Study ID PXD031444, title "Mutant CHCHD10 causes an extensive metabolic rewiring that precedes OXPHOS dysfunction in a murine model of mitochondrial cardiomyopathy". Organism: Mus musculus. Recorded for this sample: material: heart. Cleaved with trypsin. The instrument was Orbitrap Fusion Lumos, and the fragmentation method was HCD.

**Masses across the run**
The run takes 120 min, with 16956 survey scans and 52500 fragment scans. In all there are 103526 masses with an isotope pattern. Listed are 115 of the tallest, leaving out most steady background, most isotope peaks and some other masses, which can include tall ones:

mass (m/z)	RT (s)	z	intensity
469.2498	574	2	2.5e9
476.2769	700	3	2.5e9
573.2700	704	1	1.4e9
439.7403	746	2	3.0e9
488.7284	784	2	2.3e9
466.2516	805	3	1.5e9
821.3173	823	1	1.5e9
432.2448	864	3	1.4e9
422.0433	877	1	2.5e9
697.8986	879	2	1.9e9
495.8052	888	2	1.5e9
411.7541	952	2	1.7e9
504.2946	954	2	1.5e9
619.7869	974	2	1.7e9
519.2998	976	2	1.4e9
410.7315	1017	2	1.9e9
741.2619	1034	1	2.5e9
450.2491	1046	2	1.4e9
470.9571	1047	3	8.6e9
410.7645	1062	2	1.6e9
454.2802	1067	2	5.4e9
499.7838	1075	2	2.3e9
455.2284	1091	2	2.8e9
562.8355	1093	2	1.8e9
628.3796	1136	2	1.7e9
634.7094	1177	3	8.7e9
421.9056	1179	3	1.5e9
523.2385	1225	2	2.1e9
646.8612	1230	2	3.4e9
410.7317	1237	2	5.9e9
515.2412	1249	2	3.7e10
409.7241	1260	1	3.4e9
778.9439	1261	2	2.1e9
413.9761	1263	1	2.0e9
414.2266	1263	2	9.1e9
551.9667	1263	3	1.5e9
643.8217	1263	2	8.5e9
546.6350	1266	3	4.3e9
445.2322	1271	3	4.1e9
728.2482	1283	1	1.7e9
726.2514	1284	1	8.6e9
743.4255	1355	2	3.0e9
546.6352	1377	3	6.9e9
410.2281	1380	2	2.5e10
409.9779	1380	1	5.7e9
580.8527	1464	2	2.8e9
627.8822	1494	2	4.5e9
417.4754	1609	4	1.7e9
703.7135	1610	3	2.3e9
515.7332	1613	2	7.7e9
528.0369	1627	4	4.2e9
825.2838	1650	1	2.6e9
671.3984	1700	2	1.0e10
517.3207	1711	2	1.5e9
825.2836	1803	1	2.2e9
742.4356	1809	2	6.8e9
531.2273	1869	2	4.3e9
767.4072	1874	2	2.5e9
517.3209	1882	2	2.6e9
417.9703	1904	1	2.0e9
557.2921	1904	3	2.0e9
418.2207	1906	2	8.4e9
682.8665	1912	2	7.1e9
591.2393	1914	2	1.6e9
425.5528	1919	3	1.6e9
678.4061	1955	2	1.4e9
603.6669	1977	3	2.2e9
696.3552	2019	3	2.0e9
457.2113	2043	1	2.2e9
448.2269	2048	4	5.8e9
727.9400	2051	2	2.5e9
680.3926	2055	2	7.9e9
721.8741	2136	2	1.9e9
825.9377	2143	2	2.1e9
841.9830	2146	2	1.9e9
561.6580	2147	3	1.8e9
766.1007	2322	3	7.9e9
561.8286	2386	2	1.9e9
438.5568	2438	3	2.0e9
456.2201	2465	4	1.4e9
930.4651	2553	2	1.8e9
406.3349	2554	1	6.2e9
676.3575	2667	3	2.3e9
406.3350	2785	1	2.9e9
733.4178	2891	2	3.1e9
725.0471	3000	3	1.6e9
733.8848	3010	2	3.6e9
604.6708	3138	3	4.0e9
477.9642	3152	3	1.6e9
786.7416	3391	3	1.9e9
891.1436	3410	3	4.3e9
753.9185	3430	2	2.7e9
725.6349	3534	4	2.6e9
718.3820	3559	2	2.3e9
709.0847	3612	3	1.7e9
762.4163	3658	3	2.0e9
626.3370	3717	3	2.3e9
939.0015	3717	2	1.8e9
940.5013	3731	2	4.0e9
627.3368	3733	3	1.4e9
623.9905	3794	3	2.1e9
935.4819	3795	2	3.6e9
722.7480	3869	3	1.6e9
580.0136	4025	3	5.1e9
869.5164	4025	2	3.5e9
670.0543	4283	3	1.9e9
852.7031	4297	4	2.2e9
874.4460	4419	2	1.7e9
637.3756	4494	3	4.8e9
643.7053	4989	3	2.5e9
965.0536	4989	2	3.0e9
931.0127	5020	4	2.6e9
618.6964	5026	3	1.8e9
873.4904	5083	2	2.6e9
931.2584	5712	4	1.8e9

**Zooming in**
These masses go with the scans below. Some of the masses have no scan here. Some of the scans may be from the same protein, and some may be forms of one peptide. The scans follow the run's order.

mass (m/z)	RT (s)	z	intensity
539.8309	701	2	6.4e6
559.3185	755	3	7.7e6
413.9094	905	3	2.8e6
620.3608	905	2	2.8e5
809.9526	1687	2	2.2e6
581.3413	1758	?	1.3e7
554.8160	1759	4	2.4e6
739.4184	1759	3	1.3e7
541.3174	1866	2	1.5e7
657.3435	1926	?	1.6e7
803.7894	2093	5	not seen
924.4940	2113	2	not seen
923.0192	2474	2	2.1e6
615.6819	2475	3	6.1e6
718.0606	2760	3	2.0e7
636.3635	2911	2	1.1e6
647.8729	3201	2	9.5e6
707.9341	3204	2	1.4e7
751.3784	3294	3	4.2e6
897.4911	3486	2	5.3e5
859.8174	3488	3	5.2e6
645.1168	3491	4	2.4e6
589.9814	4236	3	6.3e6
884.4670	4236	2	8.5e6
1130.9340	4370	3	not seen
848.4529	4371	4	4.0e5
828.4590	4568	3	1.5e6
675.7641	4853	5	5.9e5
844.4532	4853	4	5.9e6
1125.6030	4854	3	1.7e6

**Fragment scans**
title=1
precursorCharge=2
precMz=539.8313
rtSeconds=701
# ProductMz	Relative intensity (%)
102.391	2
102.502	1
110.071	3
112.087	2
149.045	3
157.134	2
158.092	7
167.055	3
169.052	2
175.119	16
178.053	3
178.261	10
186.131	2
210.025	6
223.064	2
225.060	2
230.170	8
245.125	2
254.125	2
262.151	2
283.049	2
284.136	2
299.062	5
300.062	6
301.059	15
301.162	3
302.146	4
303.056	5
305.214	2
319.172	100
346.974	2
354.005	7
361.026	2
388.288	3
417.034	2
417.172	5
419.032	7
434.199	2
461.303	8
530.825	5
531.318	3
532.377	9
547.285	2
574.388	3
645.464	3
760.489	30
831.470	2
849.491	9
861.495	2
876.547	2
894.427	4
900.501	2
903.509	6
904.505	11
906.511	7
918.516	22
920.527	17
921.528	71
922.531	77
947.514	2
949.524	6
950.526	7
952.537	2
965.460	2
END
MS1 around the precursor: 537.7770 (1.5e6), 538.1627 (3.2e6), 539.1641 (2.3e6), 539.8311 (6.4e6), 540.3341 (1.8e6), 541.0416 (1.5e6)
What it could be: {"VK(tmtpro)LDGSR": "secure, 98%"}
Protein: Small ribosomal subunit protein eS7 (Rps7, P62082)
Annotated peaks: 112.087 (immonium R-NH3) | 158.092 (y1-NH3) | 175.119 (y1) | 245.125 (y2-NH3) | 262.151 (y2) | 301.162 (y3-H2O) | 302.146 (y3-NH3) | 305.214 (tag ion) | 319.172 (y3) | 417.172 (y4-NH3) | 434.199 (y4) | 530.825 (p-H2O^2+) | 531.318 (p-NH3^2+) | 532.377 (b2) | 547.285 (y5) | 645.464 (b3) | 760.489 (b4)

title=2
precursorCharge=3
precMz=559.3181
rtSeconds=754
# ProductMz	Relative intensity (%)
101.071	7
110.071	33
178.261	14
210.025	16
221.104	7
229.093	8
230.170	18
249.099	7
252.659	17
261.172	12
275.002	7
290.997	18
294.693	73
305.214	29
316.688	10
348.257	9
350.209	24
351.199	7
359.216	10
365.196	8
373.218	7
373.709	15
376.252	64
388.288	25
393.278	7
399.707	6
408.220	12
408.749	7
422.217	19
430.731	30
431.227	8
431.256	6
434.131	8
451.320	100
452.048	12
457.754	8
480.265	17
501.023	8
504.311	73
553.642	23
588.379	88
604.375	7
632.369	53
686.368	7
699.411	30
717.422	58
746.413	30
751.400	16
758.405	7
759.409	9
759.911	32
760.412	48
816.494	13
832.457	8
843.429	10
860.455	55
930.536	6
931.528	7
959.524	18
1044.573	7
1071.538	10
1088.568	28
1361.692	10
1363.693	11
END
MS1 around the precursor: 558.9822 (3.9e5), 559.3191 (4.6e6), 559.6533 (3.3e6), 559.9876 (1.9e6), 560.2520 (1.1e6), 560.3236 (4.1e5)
What it could be: {"(tmtpro)-AQQNNVEHK(tmtpro)": "secure, 99%"}
Protein: Small ribosomal subunit protein eS7 (Rps7, P62082)
Annotated peaks: 101.071 (immonium Q) | 110.071 (immonium H) | 229.093 (internal NN) | 294.693 (y2^2+) | 305.214 (tag ion) | 348.257 (a1) | 350.209 (y3-H2O^2+) | 359.216 (y3^2+) | 376.252 (b1) | 408.749 (y4^2+) | 451.320 (y1) | 504.311 (b2) | 553.642 (p-NH3^3+) | 588.379 (y2) | 604.375 (a3) | 632.369 (b3) | 699.411 (y3-H2O) | 717.422 (y3) | 746.413 (b4) | 816.494 (y4) | 832.457 (a5) | 843.429 (b5-NH3) | 860.455 (b5) | 930.536 (y5) | 931.528 (a6) | 959.524 (b6) | 1044.573 (y6) | 1071.538 (b7-NH3) | 1088.568 (b7)

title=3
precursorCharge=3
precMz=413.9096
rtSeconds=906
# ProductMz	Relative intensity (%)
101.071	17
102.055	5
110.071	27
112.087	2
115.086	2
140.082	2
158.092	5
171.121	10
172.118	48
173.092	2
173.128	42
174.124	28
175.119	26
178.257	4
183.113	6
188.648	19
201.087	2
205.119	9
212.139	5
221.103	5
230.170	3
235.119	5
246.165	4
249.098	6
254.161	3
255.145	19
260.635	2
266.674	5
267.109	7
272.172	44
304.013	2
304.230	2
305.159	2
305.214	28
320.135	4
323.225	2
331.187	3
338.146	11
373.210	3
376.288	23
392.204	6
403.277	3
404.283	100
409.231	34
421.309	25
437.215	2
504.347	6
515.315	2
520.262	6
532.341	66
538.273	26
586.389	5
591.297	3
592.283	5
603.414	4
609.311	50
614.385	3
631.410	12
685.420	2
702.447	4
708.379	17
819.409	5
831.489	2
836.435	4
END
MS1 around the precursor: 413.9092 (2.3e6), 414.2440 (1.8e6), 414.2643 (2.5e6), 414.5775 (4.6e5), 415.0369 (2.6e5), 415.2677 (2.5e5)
What it could be: {"(tmtpro)-VQVAEHPR": "secure, 99%"}
Protein: N-acetylgalactosamine kinase (Galk2, Q68FH4)
Annotated peaks: 101.071 (immonium Q) | 102.055 (immonium E) | 110.071 (immonium H) | 112.087 (immonium R-NH3) | 158.092 (y1-NH3) | 173.092 (internal AE-CO) | 175.119 (y1) | 201.087 (internal AE) | 205.119 (y3^2+) | 235.119 (internal HP) | 249.098 (internal EH-H2O) | 254.161 (y2-H2O) | 255.145 (y2-NH3) | 260.635 (y4-H2O^2+) | 267.109 (internal EH) | 272.172 (y2) | 305.159 (y5^2+) | 305.214 (tag ion) | 320.135 (internal AEH-H2O) | 338.146 (internal AEH) | 376.288 (a1) | 392.204 (y3-NH3) | 404.283 (b1) | 409.231 (y3) | 437.215 (internal VAEH) | 504.347 (a2) | 515.315 (b2-NH3) | 520.262 (y4-H2O) | 532.341 (b2) | 538.273 (y4) | 591.297 (y5-H2O) | 592.283 (y5-NH3) | 603.414 (a3) | 609.311 (y5) | 614.385 (b3-NH3) | 631.410 (b3) | 685.420 (b4-NH3) | 702.447 (b4) | 708.379 (y6) | 819.409 (y7-NH3) | 831.489 (b5) | 836.435 (y7)

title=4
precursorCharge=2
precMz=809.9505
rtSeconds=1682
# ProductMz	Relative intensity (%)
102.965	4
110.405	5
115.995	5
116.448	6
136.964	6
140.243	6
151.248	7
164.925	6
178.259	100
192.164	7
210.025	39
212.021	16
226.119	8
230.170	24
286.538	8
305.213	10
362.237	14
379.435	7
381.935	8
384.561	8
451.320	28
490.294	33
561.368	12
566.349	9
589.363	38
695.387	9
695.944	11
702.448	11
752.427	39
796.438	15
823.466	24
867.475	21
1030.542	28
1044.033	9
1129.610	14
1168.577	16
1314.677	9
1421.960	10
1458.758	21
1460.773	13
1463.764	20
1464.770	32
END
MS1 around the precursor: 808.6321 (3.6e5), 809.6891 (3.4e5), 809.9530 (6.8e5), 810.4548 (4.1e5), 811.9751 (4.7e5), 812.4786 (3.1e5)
What it could be: {"(tmtpro)-GQVYATEDK(tmtpro)": "secure, 99%"}
Protein: Popeye domain-containing protein 1 (Popdc1, Q9ES83)
Annotated peaks: 305.213 (tag ion) | 362.237 (b1) | 451.320 (y1) | 490.294 (b2) | 561.368 (a3) | 566.349 (y2) | 589.363 (b3) | 695.387 (y3) | 752.427 (b4) | 796.438 (y4) | 823.466 (b5) | 867.475 (y5) | 1030.542 (y6) | 1129.610 (y7) | 1168.577 (b8)

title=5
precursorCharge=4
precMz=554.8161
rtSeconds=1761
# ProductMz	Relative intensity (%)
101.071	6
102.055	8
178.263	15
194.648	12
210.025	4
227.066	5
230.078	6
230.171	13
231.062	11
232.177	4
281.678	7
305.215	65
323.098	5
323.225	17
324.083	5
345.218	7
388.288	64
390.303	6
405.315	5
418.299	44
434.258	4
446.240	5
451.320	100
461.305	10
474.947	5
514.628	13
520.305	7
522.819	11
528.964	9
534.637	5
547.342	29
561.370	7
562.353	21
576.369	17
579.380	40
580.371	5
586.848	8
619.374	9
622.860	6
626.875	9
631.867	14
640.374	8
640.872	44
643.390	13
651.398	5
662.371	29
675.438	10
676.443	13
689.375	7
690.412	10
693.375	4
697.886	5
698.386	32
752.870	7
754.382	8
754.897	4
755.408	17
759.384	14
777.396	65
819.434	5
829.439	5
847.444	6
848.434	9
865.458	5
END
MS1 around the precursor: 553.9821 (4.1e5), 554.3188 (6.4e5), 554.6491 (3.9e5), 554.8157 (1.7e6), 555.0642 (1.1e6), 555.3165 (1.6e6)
What it could be: {"(tmtpro)-LEDDAK(tmtpro)DNQQK(tmtpro)": "secure, 99%"}
Protein: Cytoplasmic dynein 1 heavy chain 1 (Dync1h1, Q9JHU4)
Annotated peaks: 101.071 (immonium Q) | 102.055 (immonium E) | 230.078 (internal DN) | 231.062 (internal DD) | 281.678 (y2-NH3^2+) | 305.215 (tag ion) | 390.303 (a1) | 418.299 (b1) | 451.320 (y1) | 547.342 (b2) | 561.370 (y2-H2O) | 562.353 (y2-NH3) | 579.380 (y2) | 619.374 (internal DAK(tmtpro)) | 631.867 (b6-H2O^2+) | 640.872 (b6^2+) | 662.371 (b3) | 689.375 (b7-H2O^2+) | 690.412 (y3-NH3) | 698.386 (b7^2+) | 755.408 (b8^2+) | 759.384 (b4-H2O) | 777.396 (b4) | 819.434 (b9^2+) | 848.434 (b5)

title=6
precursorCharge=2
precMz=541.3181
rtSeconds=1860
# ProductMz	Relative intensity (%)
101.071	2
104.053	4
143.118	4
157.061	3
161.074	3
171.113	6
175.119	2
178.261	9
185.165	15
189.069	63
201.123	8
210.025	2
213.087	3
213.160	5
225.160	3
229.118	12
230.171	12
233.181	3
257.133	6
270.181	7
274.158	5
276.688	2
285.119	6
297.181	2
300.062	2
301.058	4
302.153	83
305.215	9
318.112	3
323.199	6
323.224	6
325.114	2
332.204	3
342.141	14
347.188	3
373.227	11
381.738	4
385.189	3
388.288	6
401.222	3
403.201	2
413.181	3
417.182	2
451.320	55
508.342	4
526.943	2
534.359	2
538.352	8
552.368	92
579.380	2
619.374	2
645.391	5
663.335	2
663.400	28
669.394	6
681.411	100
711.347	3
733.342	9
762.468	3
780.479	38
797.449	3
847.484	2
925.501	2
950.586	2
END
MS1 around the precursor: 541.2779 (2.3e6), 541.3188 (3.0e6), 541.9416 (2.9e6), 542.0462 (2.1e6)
What it could be: {"MGLVETK(tmtpro)": "secure, 99%"}
Protein: Methylglutaconyl-CoA hydratase, mitochondrial (Auh, Q9JLZ3)
Annotated peaks: 104.053 (immonium M) | 143.118 (internal GL-CO) | 161.074 (a2) | 171.113 (internal GL) | 185.165 (internal LV-CO) | 189.069 (b2) | 201.123 (internal VE-CO) | 213.160 (internal LV) | 229.118 (internal VE) | 270.181 (internal GLV) | 274.158 (a3) | 302.153 (b3) | 305.215 (tag ion) | 373.227 (a4) | 381.738 (y4-H2O^2+) | 401.222 (b4) | 451.320 (y1) | 534.359 (y2-H2O) | 552.368 (y2) | 663.400 (y3-H2O) | 681.411 (y3) | 762.468 (y4-H2O) | 780.479 (y4) | 950.586 (y6)

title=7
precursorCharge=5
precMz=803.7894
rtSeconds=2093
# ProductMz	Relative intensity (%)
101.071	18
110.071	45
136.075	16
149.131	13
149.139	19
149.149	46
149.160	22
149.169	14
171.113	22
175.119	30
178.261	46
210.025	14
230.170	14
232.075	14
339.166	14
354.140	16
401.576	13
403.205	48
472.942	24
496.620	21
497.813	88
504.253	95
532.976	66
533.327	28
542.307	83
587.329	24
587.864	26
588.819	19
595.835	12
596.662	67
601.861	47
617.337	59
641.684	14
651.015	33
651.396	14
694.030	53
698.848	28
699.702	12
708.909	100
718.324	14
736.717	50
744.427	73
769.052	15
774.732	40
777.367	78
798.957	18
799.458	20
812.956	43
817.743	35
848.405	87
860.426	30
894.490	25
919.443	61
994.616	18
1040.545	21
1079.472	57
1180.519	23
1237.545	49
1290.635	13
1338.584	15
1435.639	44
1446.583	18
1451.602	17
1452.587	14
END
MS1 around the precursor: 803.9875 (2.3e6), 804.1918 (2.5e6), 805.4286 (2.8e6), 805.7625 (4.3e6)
What it could be: {"(tmtpro)-K(tmtpro)AADAHVDAHYYEQNEQPTGTC(cam)AAC(cam)ITGGNR at M+1": "uncertain, 45%", "(tmtpro)-K(tmtpro)AADAHVDAHYYEQN(deam)EQPTGTC(cam)AAC(cam)ITGGNR": "outside chance, 35%", "(tmtpro)-K(tmtpro)AADAHVDAHYYEQ(deam)NEQPTGTC(cam)AAC(cam)ITGGNR": "outside chance, 10%", "(tmtpro)-K(tmtpro)AADAHVDAHYYEQNEQ(deam)PTGTC(cam)AAC(cam)ITGGNR": "outside chance, 5%"}
Deamidation and a 13C precursor both add about 1 Da.
Protein: Adenosine kinase (Adk, P55264)
Annotated peaks (top candidate): 101.071 (immonium Q) | 110.071 (immonium H) | 136.075 (immonium Y) | 175.119 (y1) | 232.075 (internal C(cam)A) | 401.576 (b6^3+) | 403.205 (y4) | 472.942 (b8^3+) | 496.620 (b9^3+) | 497.813 (b4^2+) | 504.253 (y5) | 533.327 (b5^2+) | 542.307 (b10^3+) | 596.662 (b11^3+) | 601.861 (b6^2+) | 617.337 (y6) | 651.015 (b12^3+) | 651.396 (b7^2+) | 694.030 (b13^3+) | 708.909 (b8^2+) | 718.324 (y14^2+) | 736.717 (b14^3+) | 744.427 (b9^2+) | 774.732 (b15^3+) | 777.367 (y7) | 812.956 (b10^2+) | 817.743 (b16^3+) | 848.405 (y8) | 860.426 (b17^3+) | 894.490 (b11^2+) | 919.443 (y9) | 994.616 (b4) | 1040.545 (b13^2+) | 1079.472 (y10) | 1180.519 (y11) | 1237.545 (y12) | 1338.584 (y13) | 1435.639 (y14)

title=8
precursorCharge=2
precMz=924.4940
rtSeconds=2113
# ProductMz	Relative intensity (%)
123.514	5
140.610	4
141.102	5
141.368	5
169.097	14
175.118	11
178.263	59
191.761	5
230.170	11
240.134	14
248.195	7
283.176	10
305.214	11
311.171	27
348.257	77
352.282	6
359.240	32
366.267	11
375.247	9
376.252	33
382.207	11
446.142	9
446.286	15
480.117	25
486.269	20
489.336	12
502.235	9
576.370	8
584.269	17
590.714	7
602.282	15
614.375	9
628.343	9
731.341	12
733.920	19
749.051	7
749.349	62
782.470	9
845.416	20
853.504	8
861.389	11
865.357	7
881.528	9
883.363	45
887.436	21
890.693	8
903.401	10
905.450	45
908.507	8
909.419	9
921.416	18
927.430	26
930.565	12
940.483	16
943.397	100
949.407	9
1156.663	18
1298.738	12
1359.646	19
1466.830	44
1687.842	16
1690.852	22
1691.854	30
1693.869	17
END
What it could be: {"(tmtpro)-AISSASSPQSPGDALR": "probable, 90%"}
Protein: Zinc finger RNA-binding protein (Zfr, O88532)
Annotated peaks: 175.118 (y1) | 305.214 (tag ion) | 348.257 (a1) | 359.240 (y3) | 376.252 (b1) | 489.336 (b2) | 576.370 (b3) | 628.343 (y6) | 908.507 (b7) | 940.483 (y9) | 1359.646 (y14)

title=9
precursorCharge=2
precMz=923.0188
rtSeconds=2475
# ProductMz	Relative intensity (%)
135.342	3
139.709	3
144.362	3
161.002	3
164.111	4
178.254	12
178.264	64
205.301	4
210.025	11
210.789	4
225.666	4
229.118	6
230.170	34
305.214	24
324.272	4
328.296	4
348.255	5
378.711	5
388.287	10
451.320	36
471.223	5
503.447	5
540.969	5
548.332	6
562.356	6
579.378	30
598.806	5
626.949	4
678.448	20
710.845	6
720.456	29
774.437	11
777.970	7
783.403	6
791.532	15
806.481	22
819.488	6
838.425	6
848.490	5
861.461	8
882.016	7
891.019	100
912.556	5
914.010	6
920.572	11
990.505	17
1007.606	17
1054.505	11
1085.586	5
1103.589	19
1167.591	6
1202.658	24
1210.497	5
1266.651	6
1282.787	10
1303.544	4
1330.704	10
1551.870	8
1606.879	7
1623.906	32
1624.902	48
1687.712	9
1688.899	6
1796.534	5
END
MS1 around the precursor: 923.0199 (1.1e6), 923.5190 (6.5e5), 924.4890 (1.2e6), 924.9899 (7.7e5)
What it could be: {"(ac)-TM(ox)DK(tmtpro)SELVQK(tmtpro)": "secure, 99%"}
Protein: 14-3-3 protein beta/alpha (Ywhab, Q9CQV8)
Annotated peaks: 305.214 (tag ion) | 451.320 (y1) | 562.356 (y2-NH3) | 579.378 (y2) | 678.448 (y3) | 720.456 (y7^2+) | 777.970 (y8^2+) | 791.532 (y4) | 838.425 (b4) | 861.461 (b5-CH4SO) | 891.019 (p-CH4SO^2+) | 914.010 (p-H2O^2+) | 920.572 (y5) | 990.505 (b6-CH4SO) | 1007.606 (y6) | 1054.505 (b6) | 1103.589 (b7-CH4SO) | 1167.591 (b7) | 1202.658 (b8-CH4SO) | 1266.651 (b8)

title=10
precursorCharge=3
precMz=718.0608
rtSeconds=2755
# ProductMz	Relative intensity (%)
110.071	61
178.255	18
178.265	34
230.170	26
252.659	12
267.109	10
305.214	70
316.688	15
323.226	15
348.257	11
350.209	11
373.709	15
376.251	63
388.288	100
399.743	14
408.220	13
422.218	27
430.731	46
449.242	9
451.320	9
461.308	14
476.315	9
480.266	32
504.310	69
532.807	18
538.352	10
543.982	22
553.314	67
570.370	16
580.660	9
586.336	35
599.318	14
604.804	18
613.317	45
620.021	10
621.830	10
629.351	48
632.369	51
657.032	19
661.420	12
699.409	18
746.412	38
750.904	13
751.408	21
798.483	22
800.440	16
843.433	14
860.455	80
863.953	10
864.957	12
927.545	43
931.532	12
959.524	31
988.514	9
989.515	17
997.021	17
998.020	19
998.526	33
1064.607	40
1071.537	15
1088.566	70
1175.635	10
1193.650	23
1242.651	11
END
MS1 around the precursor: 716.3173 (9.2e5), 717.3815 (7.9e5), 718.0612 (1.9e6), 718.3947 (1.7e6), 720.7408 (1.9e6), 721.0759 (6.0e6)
Compared with scan 2, this peptide measures about 476.23 Da heavier. Shared peaks include scan 2's b1, b2, b3, b4, b5, b6 and b7. Moved by the same mass, divided by the ion's charge: scan 2's y1 to 927.545 (y5 here), y2 to 1064.607 (y6 here), y2^2+ to 532.807 (y6^2+ here), y3 to 1193.650 (y7 here).
What it could be: {"(tmtpro)-AQQNNVEHK(tmtpro)VETF": "secure, 99%"}
Protein: Small ribosomal subunit protein eS7 (Rps7, P62082)
Annotated peaks: 110.071 (immonium H) | 267.109 (internal EH) | 305.214 (tag ion) | 348.257 (a1) | 376.251 (b1) | 476.315 (a2) | 504.310 (b2) | 532.807 (y6^2+) | 570.370 (internal HK(tmtpro)) | 604.804 (b8-NH3^2+) | 613.317 (b8^2+) | 632.369 (b3) | 661.420 (internal K(tmtpro)VE) | 699.409 (internal EHK(tmtpro)) | 746.412 (b4) | 798.483 (internal VEHK(tmtpro)) | 843.433 (b5-NH3) | 860.455 (b5) | 927.545 (y5) | 931.532 (a6) | 959.524 (b6) | 1064.607 (y6) | 1071.537 (b7-NH3) | 1088.566 (b7) | 1175.635 (y7-H2O) | 1193.650 (y7)

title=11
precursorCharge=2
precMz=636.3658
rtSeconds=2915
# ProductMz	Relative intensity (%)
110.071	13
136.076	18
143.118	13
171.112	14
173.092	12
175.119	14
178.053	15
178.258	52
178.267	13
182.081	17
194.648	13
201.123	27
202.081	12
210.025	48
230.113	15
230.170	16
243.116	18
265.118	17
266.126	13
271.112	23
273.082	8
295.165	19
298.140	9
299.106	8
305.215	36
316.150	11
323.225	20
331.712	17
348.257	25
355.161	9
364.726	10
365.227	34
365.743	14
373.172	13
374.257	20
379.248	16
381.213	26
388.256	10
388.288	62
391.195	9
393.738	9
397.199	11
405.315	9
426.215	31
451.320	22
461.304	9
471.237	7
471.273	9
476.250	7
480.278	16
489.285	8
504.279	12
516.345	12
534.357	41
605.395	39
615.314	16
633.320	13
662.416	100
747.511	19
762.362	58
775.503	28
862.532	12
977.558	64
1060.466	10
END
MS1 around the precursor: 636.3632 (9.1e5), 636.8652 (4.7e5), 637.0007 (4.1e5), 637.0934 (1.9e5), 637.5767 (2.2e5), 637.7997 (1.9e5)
What it could be: {"K(tmtpro)TAGLSDLY": "probable, 85%"}
Protein: Tumor susceptibility gene 101 protein (Tsg101, Q61187)
Annotated peaks: 136.076 (immonium Y) | 182.081 (y1) | 230.113 (internal TAG) | 295.165 (y2) | 298.140 (internal LSD-H2O) | 305.215 (tag ion) | 316.150 (internal LSD) | 331.712 (b4^2+) | 373.172 (internal GLSD) | 379.248 (b5-H2O^2+) | 388.256 (b5^2+) | 405.315 (a1) | 480.278 (b7-H2O^2+) | 489.285 (b7^2+) | 516.345 (b2-H2O) | 534.357 (b2) | 605.395 (b3) | 662.416 (b4) | 747.511 (a5) | 775.503 (b5) | 862.532 (b6) | 977.558 (b7)

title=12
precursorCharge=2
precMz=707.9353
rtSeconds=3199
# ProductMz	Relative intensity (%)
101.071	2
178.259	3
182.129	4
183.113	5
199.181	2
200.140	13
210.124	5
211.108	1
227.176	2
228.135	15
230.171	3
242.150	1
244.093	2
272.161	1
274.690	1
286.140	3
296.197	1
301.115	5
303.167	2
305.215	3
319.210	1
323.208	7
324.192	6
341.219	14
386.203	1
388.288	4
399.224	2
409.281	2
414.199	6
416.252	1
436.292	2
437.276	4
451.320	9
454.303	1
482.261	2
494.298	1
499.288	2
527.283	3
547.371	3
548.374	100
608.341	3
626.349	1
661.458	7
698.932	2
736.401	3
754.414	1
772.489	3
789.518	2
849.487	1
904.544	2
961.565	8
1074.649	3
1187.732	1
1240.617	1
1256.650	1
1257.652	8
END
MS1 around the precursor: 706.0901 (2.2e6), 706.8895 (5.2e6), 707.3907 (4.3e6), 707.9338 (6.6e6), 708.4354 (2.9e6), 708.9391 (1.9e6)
What it could be: {"QVLLGDQIPK(tmtpro)": "secure, 99%"}
Protein: Proteasome subunit beta type-6 (Psmb6, Q60692)
Annotated peaks: 101.071 (a1) | 199.181 (internal LL-CO) | 200.140 (a2) | 210.124 (b2-H2O) | 211.108 (b2-NH3) | 227.176 (internal LL) | 228.135 (b2) | 242.150 (internal QI) | 244.093 (internal DQ) | 286.140 (internal LGD) | 301.115 (internal GDQ) | 305.215 (tag ion) | 323.208 (b3-H2O) | 324.192 (b3-NH3) | 341.219 (b3) | 399.224 (internal LLGD) | 414.199 (internal LGDQ) | 436.292 (b4-H2O) | 437.276 (b4-NH3) | 451.320 (y1) | 454.303 (b4) | 494.298 (b5-NH3) | 548.374 (y2) | 608.341 (b6-H2O) | 626.349 (b6) | 661.458 (y3) | 698.932 (p-H2O^2+) | 736.401 (b7-H2O) | 754.414 (b7) | 772.489 (y4-NH3) | 789.518 (y4) | 849.487 (b8-H2O) | 904.544 (y5) | 961.565 (y6) | 1074.649 (y7) | 1187.732 (y8)

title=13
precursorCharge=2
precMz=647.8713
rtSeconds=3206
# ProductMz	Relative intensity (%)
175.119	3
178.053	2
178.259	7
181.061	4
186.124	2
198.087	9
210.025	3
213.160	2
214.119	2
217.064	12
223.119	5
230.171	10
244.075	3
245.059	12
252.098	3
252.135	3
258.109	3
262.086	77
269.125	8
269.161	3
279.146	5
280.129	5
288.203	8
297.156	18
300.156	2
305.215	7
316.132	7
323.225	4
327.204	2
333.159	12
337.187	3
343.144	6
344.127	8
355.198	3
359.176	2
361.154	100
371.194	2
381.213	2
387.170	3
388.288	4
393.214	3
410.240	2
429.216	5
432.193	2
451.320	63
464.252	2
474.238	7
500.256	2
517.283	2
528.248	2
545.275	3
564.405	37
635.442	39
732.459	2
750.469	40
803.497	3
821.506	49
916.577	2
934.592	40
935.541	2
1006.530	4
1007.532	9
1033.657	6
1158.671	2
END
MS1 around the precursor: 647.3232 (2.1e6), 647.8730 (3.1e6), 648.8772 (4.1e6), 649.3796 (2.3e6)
What it could be: {"M(ox)NVLADALK(tmtpro)": "secure, 99%"}
Protein: Small ribosomal subunit protein uS8 (Rps15a, P62245)
Annotated peaks: 186.124 (internal NV-CO) | 198.087 (b2-CH4SO) | 213.160 (internal VL) | 214.119 (internal NV) | 244.075 (b2-H2O) | 245.059 (b2-NH3) | 258.109 (internal ADA) | 262.086 (b2) | 297.156 (b3-CH4SO) | 300.156 (internal LAD) | 305.215 (tag ion) | 327.204 (internal NVL) | 333.159 (a3) | 343.144 (b3-H2O) | 344.127 (b3-NH3) | 361.154 (b3) | 371.194 (internal LADA) | 410.240 (b4-CH4SO) | 451.320 (y1) | 474.238 (b4) | 517.283 (a5) | 528.248 (b5-NH3) | 545.275 (b5) | 564.405 (y2) | 635.442 (y3) | 732.459 (y4-H2O) | 750.469 (y4) | 803.497 (y5-H2O) | 821.506 (y5) | 916.577 (y6-H2O) | 934.592 (y6) | 1033.657 (y7)

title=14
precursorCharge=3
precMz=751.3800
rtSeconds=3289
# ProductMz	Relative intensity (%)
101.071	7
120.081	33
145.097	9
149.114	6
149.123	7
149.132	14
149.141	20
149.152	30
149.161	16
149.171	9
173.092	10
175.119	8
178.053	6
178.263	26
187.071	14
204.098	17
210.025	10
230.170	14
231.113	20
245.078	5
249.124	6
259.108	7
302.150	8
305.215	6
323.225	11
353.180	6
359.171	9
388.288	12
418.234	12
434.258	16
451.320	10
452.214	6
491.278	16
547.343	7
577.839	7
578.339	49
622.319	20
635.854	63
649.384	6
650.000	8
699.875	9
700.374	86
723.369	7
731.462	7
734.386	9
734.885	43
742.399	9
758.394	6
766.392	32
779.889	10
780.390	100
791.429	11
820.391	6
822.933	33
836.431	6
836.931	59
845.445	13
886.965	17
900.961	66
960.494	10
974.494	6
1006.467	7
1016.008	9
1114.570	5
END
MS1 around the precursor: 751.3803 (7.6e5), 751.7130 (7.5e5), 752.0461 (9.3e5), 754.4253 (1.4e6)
What it could be: {"(tmtpro)-EGMTK(tmtpro)DEC(cam)LQFTAN": "secure, 99%"}
Protein: Proteasome subunit beta type-6 (Psmb6, Q60692)
Annotated peaks: 101.071 (immonium Q) | 120.081 (immonium F) | 145.097 (internal TA-CO) | 173.092 (internal TA) | 187.071 (y2-NH3) | 204.098 (y2) | 231.113 (internal FT-H2O) | 245.078 (internal DE) | 249.124 (internal FT) | 305.215 (tag ion) | 434.258 (b1) | 452.214 (y4) | 491.278 (b2) | 578.339 (b5^2+) | 622.319 (b3) | 635.854 (b6^2+) | 649.384 (internal TK(tmtpro)D) | 700.374 (b7^2+) | 723.369 (b4) | 780.390 (b8^2+) | 836.931 (b9^2+) | 900.961 (b10^2+) | 974.494 (b11^2+) | 1016.008 (b12-H2O^2+)

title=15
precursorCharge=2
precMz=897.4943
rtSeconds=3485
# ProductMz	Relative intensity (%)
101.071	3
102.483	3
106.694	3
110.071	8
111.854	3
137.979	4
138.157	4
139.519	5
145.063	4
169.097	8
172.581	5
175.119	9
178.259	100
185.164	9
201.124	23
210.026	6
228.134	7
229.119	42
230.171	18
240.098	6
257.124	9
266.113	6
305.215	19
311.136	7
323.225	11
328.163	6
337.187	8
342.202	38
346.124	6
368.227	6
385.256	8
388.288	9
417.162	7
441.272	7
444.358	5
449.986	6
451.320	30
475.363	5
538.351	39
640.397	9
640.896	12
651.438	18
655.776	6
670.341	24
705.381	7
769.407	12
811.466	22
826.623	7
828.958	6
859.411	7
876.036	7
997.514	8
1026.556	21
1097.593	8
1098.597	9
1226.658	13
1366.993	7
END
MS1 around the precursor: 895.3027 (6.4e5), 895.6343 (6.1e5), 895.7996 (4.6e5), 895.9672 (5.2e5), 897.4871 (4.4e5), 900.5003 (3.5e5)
What it could be: {"DLLVQQASQC(cam)LSK(tmtpro)": "secure, 99%"}
Protein: Heterogeneous nuclear ribonucleoprotein U-like protein 2 (Hnrnpul2, Q00PI9)
Annotated peaks: 101.071 (immonium Q) | 201.124 (a2) | 229.119 (b2) | 305.215 (tag ion) | 328.163 (internal QQA) | 342.202 (b3) | 441.272 (b4) | 451.320 (y1) | 538.351 (y2) | 651.438 (y3) | 811.466 (y4) | 1026.556 (y6) | 1097.593 (y7) | 1098.597 (y7 isotope)

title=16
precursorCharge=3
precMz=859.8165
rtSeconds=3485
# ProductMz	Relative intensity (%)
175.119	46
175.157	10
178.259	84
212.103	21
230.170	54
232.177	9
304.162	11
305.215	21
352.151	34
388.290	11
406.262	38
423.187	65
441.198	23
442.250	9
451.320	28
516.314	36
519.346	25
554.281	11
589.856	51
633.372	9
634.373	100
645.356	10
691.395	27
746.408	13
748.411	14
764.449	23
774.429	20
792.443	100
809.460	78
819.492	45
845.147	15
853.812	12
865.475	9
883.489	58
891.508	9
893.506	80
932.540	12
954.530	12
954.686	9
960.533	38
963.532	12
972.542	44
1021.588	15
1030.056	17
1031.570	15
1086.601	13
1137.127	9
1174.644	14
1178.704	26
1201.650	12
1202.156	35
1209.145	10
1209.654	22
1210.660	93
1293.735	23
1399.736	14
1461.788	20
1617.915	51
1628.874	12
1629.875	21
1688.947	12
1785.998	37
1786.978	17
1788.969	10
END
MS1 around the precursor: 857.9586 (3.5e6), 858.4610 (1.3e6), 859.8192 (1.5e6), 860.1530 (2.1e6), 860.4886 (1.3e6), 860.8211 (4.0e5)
What it could be: {"(tmtpro)-TLDGTPAPNIDK(tmtpro)TELVER": "secure, 99%"}
Protein: Aminopeptidase N (Anpep, P97449)
Annotated peaks: 175.119 (y1) | 212.103 (internal PN) | 304.162 (y2) | 305.215 (tag ion) | 406.262 (b1) | 516.314 (y4) | 519.346 (b2) | 589.856 (y7^2+) | 634.373 (b3) | 645.356 (y5) | 691.395 (b4) | 746.408 (y6) | 764.449 (a5) | 774.429 (b5-H2O) | 792.443 (b5) | 809.460 (y11^2+) | 853.812 (p-H2O^3+) | 893.506 (y13^2+) | 932.540 (a7) | 960.533 (b7) | 963.532 (y15-H2O^2+) | 972.542 (y15^2+) | 1030.056 (y16^2+) | 1031.570 (b14^2+) | 1086.601 (y17^2+) | 1178.704 (y7) | 1202.156 (b17^2+) | 1293.735 (y8) | 1399.736 (b11) | 1617.915 (y11) | 1688.947 (y12) | 1785.998 (y13)

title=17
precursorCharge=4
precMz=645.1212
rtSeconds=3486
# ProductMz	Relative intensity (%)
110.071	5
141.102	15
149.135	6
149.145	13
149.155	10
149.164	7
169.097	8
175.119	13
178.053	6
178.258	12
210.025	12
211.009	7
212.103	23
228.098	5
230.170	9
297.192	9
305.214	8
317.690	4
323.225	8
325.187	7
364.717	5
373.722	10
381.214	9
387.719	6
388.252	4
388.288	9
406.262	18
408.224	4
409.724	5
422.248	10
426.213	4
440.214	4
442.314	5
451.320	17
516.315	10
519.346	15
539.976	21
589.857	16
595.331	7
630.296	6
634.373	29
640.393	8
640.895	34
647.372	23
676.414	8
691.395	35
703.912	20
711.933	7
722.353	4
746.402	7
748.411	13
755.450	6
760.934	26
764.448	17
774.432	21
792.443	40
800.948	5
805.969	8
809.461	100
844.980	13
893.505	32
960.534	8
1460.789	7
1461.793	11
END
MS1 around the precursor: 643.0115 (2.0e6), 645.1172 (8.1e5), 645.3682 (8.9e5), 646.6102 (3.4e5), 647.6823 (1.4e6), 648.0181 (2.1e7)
Same neutral mass as scan 16, in a different charge state and at about the same time. The peaks in common include scan 16's b5, b7, y1, y4, y6, y7^2+, y11^2+ and y13^2+.
What it could be: {"(tmtpro)-TLDGTPAPNIDK(tmtpro)TELVER": "probable, 90%"}
Protein: Aminopeptidase N (Anpep, P97449)
Annotated peaks: 141.102 (internal PA-CO) | 169.097 (internal PA) | 175.119 (y1) | 212.103 (internal PN) | 305.214 (tag ion) | 325.187 (internal PNI) | 406.262 (b1) | 440.214 (internal PNID) | 516.315 (y4) | 519.346 (b2) | 539.976 (y11^3+) | 589.857 (y7^2+) | 634.373 (b3) | 647.372 (y8^2+) | 691.395 (b4) | 703.912 (y9^2+) | 746.402 (y6) | 760.934 (y10^2+) | 764.448 (a5) | 774.432 (b5-H2O) | 792.443 (b5) | 800.948 (y11-NH3^2+) | 809.461 (y11^2+) | 844.980 (y12^2+) | 893.505 (y13^2+) | 960.534 (b7)

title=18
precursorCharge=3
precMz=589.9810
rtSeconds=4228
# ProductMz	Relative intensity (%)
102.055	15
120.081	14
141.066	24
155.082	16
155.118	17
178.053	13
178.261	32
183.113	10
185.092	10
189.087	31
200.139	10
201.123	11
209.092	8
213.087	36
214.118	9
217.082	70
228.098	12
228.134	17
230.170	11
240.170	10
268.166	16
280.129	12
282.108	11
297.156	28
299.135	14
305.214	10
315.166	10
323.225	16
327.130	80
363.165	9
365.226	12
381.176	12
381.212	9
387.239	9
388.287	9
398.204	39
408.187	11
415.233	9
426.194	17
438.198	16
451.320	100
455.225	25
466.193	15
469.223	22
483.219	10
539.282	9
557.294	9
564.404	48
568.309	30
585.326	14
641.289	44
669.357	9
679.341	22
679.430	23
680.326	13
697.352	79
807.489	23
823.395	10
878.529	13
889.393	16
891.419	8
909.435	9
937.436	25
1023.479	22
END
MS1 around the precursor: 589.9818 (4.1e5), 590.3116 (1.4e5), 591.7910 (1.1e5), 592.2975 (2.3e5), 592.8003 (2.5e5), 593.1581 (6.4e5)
What it could be: {"SEVPGIFC(cam)AGADLK(tmtpro)": "probable, 90%"}
Protein: Methylglutaconyl-CoA hydratase, mitochondrial (Auh, Q9JLZ3)
Annotated peaks: 102.055 (immonium E) | 120.081 (immonium F) | 189.087 (a2) | 217.082 (b2) | 268.166 (internal PGI) | 305.214 (tag ion) | 415.233 (internal PGIF) | 451.320 (y1) | 564.404 (y2) | 679.430 (y3) | 807.489 (y5) | 878.529 (y6)

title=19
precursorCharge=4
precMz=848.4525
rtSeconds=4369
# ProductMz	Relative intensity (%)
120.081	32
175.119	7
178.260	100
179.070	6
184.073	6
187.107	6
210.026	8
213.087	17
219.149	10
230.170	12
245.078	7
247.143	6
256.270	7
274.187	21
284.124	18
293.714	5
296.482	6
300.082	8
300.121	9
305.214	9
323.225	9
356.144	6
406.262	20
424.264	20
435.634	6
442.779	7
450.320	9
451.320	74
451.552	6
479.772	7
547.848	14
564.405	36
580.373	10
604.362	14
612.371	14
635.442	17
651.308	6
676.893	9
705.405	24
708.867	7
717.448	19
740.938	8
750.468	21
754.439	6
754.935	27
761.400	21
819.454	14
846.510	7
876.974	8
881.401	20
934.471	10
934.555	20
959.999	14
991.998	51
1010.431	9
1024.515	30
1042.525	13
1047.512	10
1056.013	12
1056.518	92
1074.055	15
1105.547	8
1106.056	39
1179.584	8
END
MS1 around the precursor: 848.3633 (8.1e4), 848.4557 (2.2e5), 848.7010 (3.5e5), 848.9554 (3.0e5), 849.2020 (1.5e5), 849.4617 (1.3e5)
What it could be: {"(tmtpro)-M(ox)K(tmtpro)PIEEGVEDDDEVFVSPDALK(tmtpro)": "secure, 99%"}
Protein: Popeye domain-containing protein 1 (Popdc1, Q9ES83)
Annotated peaks: 120.081 (immonium F) | 187.107 (internal VS) | 213.087 (internal PD) | 219.149 (internal VF-CO) | 245.078 (internal ED) | 247.143 (internal VF) | 284.124 (internal PDA) | 300.121 (internal SPD) | 305.214 (tag ion) | 424.264 (y5^2+) | 442.779 (b2^2+) | 451.320 (y1) | 547.848 (b4^2+) | 564.405 (y2) | 612.371 (b5^2+) | 635.442 (y3) | 676.893 (b6^2+) | 705.405 (b7^2+) | 750.468 (y4) | 754.935 (b8^2+) | 819.454 (b9^2+) | 876.974 (b10^2+) | 934.555 (y6) | 991.998 (b12^2+) | 1047.512 (b13-H2O^2+) | 1056.518 (b13^2+) | 1106.056 (b14^2+) | 1179.584 (b15^2+)

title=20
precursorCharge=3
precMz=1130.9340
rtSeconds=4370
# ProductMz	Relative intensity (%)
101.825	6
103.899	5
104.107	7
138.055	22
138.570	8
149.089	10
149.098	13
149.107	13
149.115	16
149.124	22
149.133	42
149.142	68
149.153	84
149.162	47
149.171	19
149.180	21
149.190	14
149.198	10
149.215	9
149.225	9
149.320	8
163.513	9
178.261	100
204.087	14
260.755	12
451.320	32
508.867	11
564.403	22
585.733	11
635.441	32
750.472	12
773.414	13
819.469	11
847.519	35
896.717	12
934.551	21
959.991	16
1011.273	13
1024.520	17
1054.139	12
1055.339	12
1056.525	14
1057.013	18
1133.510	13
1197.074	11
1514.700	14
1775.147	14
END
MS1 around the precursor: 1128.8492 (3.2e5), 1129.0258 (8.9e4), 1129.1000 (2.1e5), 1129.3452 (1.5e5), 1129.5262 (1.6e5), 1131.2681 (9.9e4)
Same neutral mass as scan 19, at another charge and at about the same time. Recurring here: that scan's b13^2+, y1, y2, y3, y4 and y6.
What it could be: {"(tmtpro)-M(ox)K(tmtpro)PIEEGVEDDDEVFVSPDALK(tmtpro)": "probable, 90%"}
Protein: Popeye domain-containing protein 1 (Popdc1, Q9ES83)
Annotated peaks: 451.320 (y1) | 564.403 (y2) | 635.441 (y3) | 750.472 (y4) | 847.519 (y5) | 934.551 (y6) | 1056.525 (b13^2+) | 1197.074 (y19-NH3^2+)

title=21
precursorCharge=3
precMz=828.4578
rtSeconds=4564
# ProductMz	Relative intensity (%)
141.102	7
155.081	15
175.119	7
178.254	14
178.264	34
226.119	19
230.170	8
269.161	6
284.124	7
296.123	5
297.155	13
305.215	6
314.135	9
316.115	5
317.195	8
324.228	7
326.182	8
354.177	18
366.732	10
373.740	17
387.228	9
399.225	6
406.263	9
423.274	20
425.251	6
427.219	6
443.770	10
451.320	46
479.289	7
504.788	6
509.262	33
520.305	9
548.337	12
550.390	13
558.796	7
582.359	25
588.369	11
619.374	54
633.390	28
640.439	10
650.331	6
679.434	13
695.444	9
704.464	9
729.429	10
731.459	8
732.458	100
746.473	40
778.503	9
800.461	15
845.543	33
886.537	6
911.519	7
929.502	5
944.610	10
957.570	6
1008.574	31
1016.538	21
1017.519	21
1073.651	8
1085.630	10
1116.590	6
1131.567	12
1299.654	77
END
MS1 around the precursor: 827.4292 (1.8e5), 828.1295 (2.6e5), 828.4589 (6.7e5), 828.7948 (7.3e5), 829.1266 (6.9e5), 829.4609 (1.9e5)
What it could be: {"(tmtpro)-SGVALPGAAGVPADSEAGLLEAAR": "secure, 99%"}
Protein: Inactive phospholipase C-like protein 1 (Plcl1, Q3USB7)
Annotated peaks: 175.119 (y1) | 226.119 (internal PGA) | 284.124 (internal PAD) | 297.155 (internal PGAA) | 305.215 (tag ion) | 317.195 (y3) | 354.177 (internal PGAAG) | 548.337 (b3) | 619.374 (b4) | 650.331 (y13^2+) | 704.464 (a5) | 729.429 (y7) | 732.458 (b5) | 800.461 (y8) | 886.537 (b7) | 929.502 (y9) | 957.570 (b8) | 1016.538 (y10) | 1085.630 (b10) | 1131.567 (y11) | 1299.654 (y13)

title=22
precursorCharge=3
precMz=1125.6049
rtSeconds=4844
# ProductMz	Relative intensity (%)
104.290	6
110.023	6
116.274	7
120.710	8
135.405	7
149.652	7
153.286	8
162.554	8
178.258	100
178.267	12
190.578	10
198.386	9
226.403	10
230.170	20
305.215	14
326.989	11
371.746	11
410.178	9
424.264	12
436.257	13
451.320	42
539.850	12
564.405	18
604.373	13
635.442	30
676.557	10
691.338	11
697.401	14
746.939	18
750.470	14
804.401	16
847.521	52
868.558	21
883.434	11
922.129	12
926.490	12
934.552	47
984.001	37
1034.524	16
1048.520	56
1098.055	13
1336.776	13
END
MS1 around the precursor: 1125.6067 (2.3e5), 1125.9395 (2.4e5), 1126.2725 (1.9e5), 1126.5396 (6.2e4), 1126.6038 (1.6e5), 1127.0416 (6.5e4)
Against scan 20, this peptide measures about 15.99 Da lighter. The peaks in common include scan 20's y1, y2, y3, y4, y5 and y6. Moved by the same mass, divided by the ion's charge: scan 20's b13^2+ to 1048.520.
What it could be: {"(tmtpro)-MK(tmtpro)PIEEGVEDDDEVFVSPDALK(tmtpro)": "secure, 99%"}
Protein: Popeye domain-containing protein 1 (Popdc1, Q9ES83)
Annotated peaks: 305.215 (tag ion) | 424.264 (y5^2+) | 436.257 (b1) | 451.320 (y1) | 539.850 (b4^2+) | 564.405 (y2) | 604.373 (b5^2+) | 635.442 (y3) | 697.401 (b7^2+) | 746.939 (b8^2+) | 750.470 (y4) | 847.521 (y5) | 868.558 (b2) | 926.490 (b11^2+) | 934.552 (y6) | 984.001 (b12^2+) | 1048.520 (b13^2+) | 1098.055 (b14^2+) | 1336.776 (b6)

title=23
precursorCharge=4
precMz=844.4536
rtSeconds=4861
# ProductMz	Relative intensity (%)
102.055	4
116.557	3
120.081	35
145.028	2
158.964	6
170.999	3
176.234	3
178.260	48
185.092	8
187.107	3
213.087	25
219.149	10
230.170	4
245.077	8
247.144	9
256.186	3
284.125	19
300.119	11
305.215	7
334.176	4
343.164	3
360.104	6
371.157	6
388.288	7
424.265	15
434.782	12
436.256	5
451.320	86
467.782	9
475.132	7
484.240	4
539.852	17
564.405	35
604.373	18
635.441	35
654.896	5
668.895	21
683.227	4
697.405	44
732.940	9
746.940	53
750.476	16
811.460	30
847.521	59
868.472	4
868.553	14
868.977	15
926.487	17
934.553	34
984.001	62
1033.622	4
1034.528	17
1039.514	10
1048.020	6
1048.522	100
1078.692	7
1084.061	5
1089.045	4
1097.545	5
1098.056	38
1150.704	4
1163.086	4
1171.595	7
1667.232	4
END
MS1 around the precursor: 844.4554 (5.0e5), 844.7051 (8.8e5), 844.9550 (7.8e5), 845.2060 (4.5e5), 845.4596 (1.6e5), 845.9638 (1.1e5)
The same neutral mass as scan 22, at another charge and at about the same time. The peaks in common include scan 22's b14^2+, y1, y2, y3, y4, y5, y5^2+ and y6.
What it could be: {"(tmtpro)-MK(tmtpro)PIEEGVEDDDEVFVSPDALK(tmtpro)": "secure, 99%"}
Protein: Popeye domain-containing protein 1 (Popdc1, Q9ES83)
Annotated peaks: 102.055 (immonium E) | 120.081 (immonium F) | 185.092 (internal SP) | 187.107 (internal VS) | 213.087 (internal PD) | 219.149 (internal VF-CO) | 245.077 (internal ED) | 247.144 (internal VF) | 284.125 (internal PDA) | 300.119 (internal SPD) | 305.215 (tag ion) | 334.176 (internal FVS) | 360.104 (internal EDD) | 371.157 (internal SPDA) | 424.265 (y5^2+) | 434.782 (b2^2+) | 436.256 (b1) | 451.320 (y1) | 467.782 (y6^2+) | 475.132 (internal EDDD) | 539.852 (b4^2+) | 564.405 (y2) | 604.373 (b5^2+) | 635.441 (y3) | 668.895 (b6^2+) | 697.405 (b7^2+) | 746.940 (b8^2+) | 750.476 (y4) | 811.460 (b9^2+) | 847.521 (y5) | 868.553 (b2) | 868.977 (b10^2+) | 926.487 (b11^2+) | 934.553 (y6) | 984.001 (b12^2+) | 1033.622 (y7) | 1039.514 (b13-H2O^2+) | 1048.522 (b13^2+) | 1078.692 (b4) | 1089.045 (b14-H2O^2+) | 1098.056 (b14^2+) | 1163.086 (b15-NH3^2+) | 1171.595 (b15^2+)

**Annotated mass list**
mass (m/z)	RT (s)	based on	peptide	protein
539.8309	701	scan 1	VK(tmtpro)LDGSR	Rps7
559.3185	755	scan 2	(tmtpro)-AQQNNVEHK(tmtpro)	Rps7
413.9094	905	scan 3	(tmtpro)-VQVAEHPR	Galk2
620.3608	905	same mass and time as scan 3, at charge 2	(tmtpro)-VQVAEHPR	Galk2
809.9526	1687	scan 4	(tmtpro)-GQVYATEDK(tmtpro)	Popdc1
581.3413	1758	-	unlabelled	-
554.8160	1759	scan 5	(tmtpro)-LEDDAK(tmtpro)DNQQK(tmtpro)	Dync1h1
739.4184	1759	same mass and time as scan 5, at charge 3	(tmtpro)-LEDDAK(tmtpro)DNQQK(tmtpro)	Dync1h1
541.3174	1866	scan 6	MGLVETK(tmtpro)	Auh
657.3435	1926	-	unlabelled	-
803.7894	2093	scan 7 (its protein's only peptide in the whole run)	(tmtpro)-K(tmtpro)AADAHVDAHYYEQNEQPTGTC(cam)AAC(cam)ITGGNR at M+1 (uncertain)	Adk (rests on one peptide)
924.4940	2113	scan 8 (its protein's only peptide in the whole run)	(tmtpro)-AISSASSPQSPGDALR	Zfr (rests on one peptide)
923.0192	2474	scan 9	(ac)-TM(ox)DK(tmtpro)SELVQK(tmtpro)	Ywhab
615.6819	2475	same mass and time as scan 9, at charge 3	(ac)-TM(ox)DK(tmtpro)SELVQK(tmtpro)	Ywhab
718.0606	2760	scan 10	(tmtpro)-AQQNNVEHK(tmtpro)VETF	Rps7
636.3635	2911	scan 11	K(tmtpro)TAGLSDLY	Tsg101
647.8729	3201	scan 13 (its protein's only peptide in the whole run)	M(ox)NVLADALK(tmtpro)	Rps15a (rests on one peptide)
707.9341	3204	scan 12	QVLLGDQIPK(tmtpro)	Psmb6
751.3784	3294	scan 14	(tmtpro)-EGMTK(tmtpro)DEC(cam)LQFTAN	Psmb6
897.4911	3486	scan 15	DLLVQQASQC(cam)LSK(tmtpro)	Hnrnpul2
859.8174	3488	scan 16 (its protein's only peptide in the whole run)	(tmtpro)-TLDGTPAPNIDK(tmtpro)TELVER	Anpep (rests on one peptide)
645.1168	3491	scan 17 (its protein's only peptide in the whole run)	(tmtpro)-TLDGTPAPNIDK(tmtpro)TELVER	Anpep (rests on one peptide)
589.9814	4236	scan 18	SEVPGIFC(cam)AGADLK(tmtpro)	Auh
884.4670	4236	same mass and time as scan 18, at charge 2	SEVPGIFC(cam)AGADLK(tmtpro)	Auh
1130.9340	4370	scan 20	(tmtpro)-M(ox)K(tmtpro)PIEEGVEDDDEVFVSPDALK(tmtpro)	Popdc1
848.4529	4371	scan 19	(tmtpro)-M(ox)K(tmtpro)PIEEGVEDDDEVFVSPDALK(tmtpro)	Popdc1
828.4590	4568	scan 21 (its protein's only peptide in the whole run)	(tmtpro)-SGVALPGAAGVPADSEAGLLEAAR	Plcl1 (rests on one peptide)
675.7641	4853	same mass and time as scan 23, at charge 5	(tmtpro)-MK(tmtpro)PIEEGVEDDDEVFVSPDALK(tmtpro)	Popdc1
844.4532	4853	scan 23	(tmtpro)-MK(tmtpro)PIEEGVEDDDEVFVSPDALK(tmtpro)	Popdc1
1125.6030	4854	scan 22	(tmtpro)-MK(tmtpro)PIEEGVEDDDEVFVSPDALK(tmtpro)	Popdc1

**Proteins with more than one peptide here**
- Scans 1, 2 and 10: 3 peptides of Small ribosomal subunit protein eS7 (Rps7, P62082). These scans cover residues 146-152 and 161-173 of its 194 residues.
- Scans 4, 19, 20, 22 and 23: 2 peptides of Popeye domain-containing protein 1 (Popdc1, Q9ES83). These scans cover residues 158-166 and 332-353 of its 358 residues.
- Scans 6 and 18: 2 peptides of Methylglutaconyl-CoA hydratase, mitochondrial (Auh, Q9JLZ3). These scans cover residues 106-119 and 180-186 of its 314 residues.
- Scans 12 and 14: 2 peptides of Proteasome subunit beta type-6 (Psmb6, Q60692). These scans cover residues 178-191 and 220-229 of its 238 residues.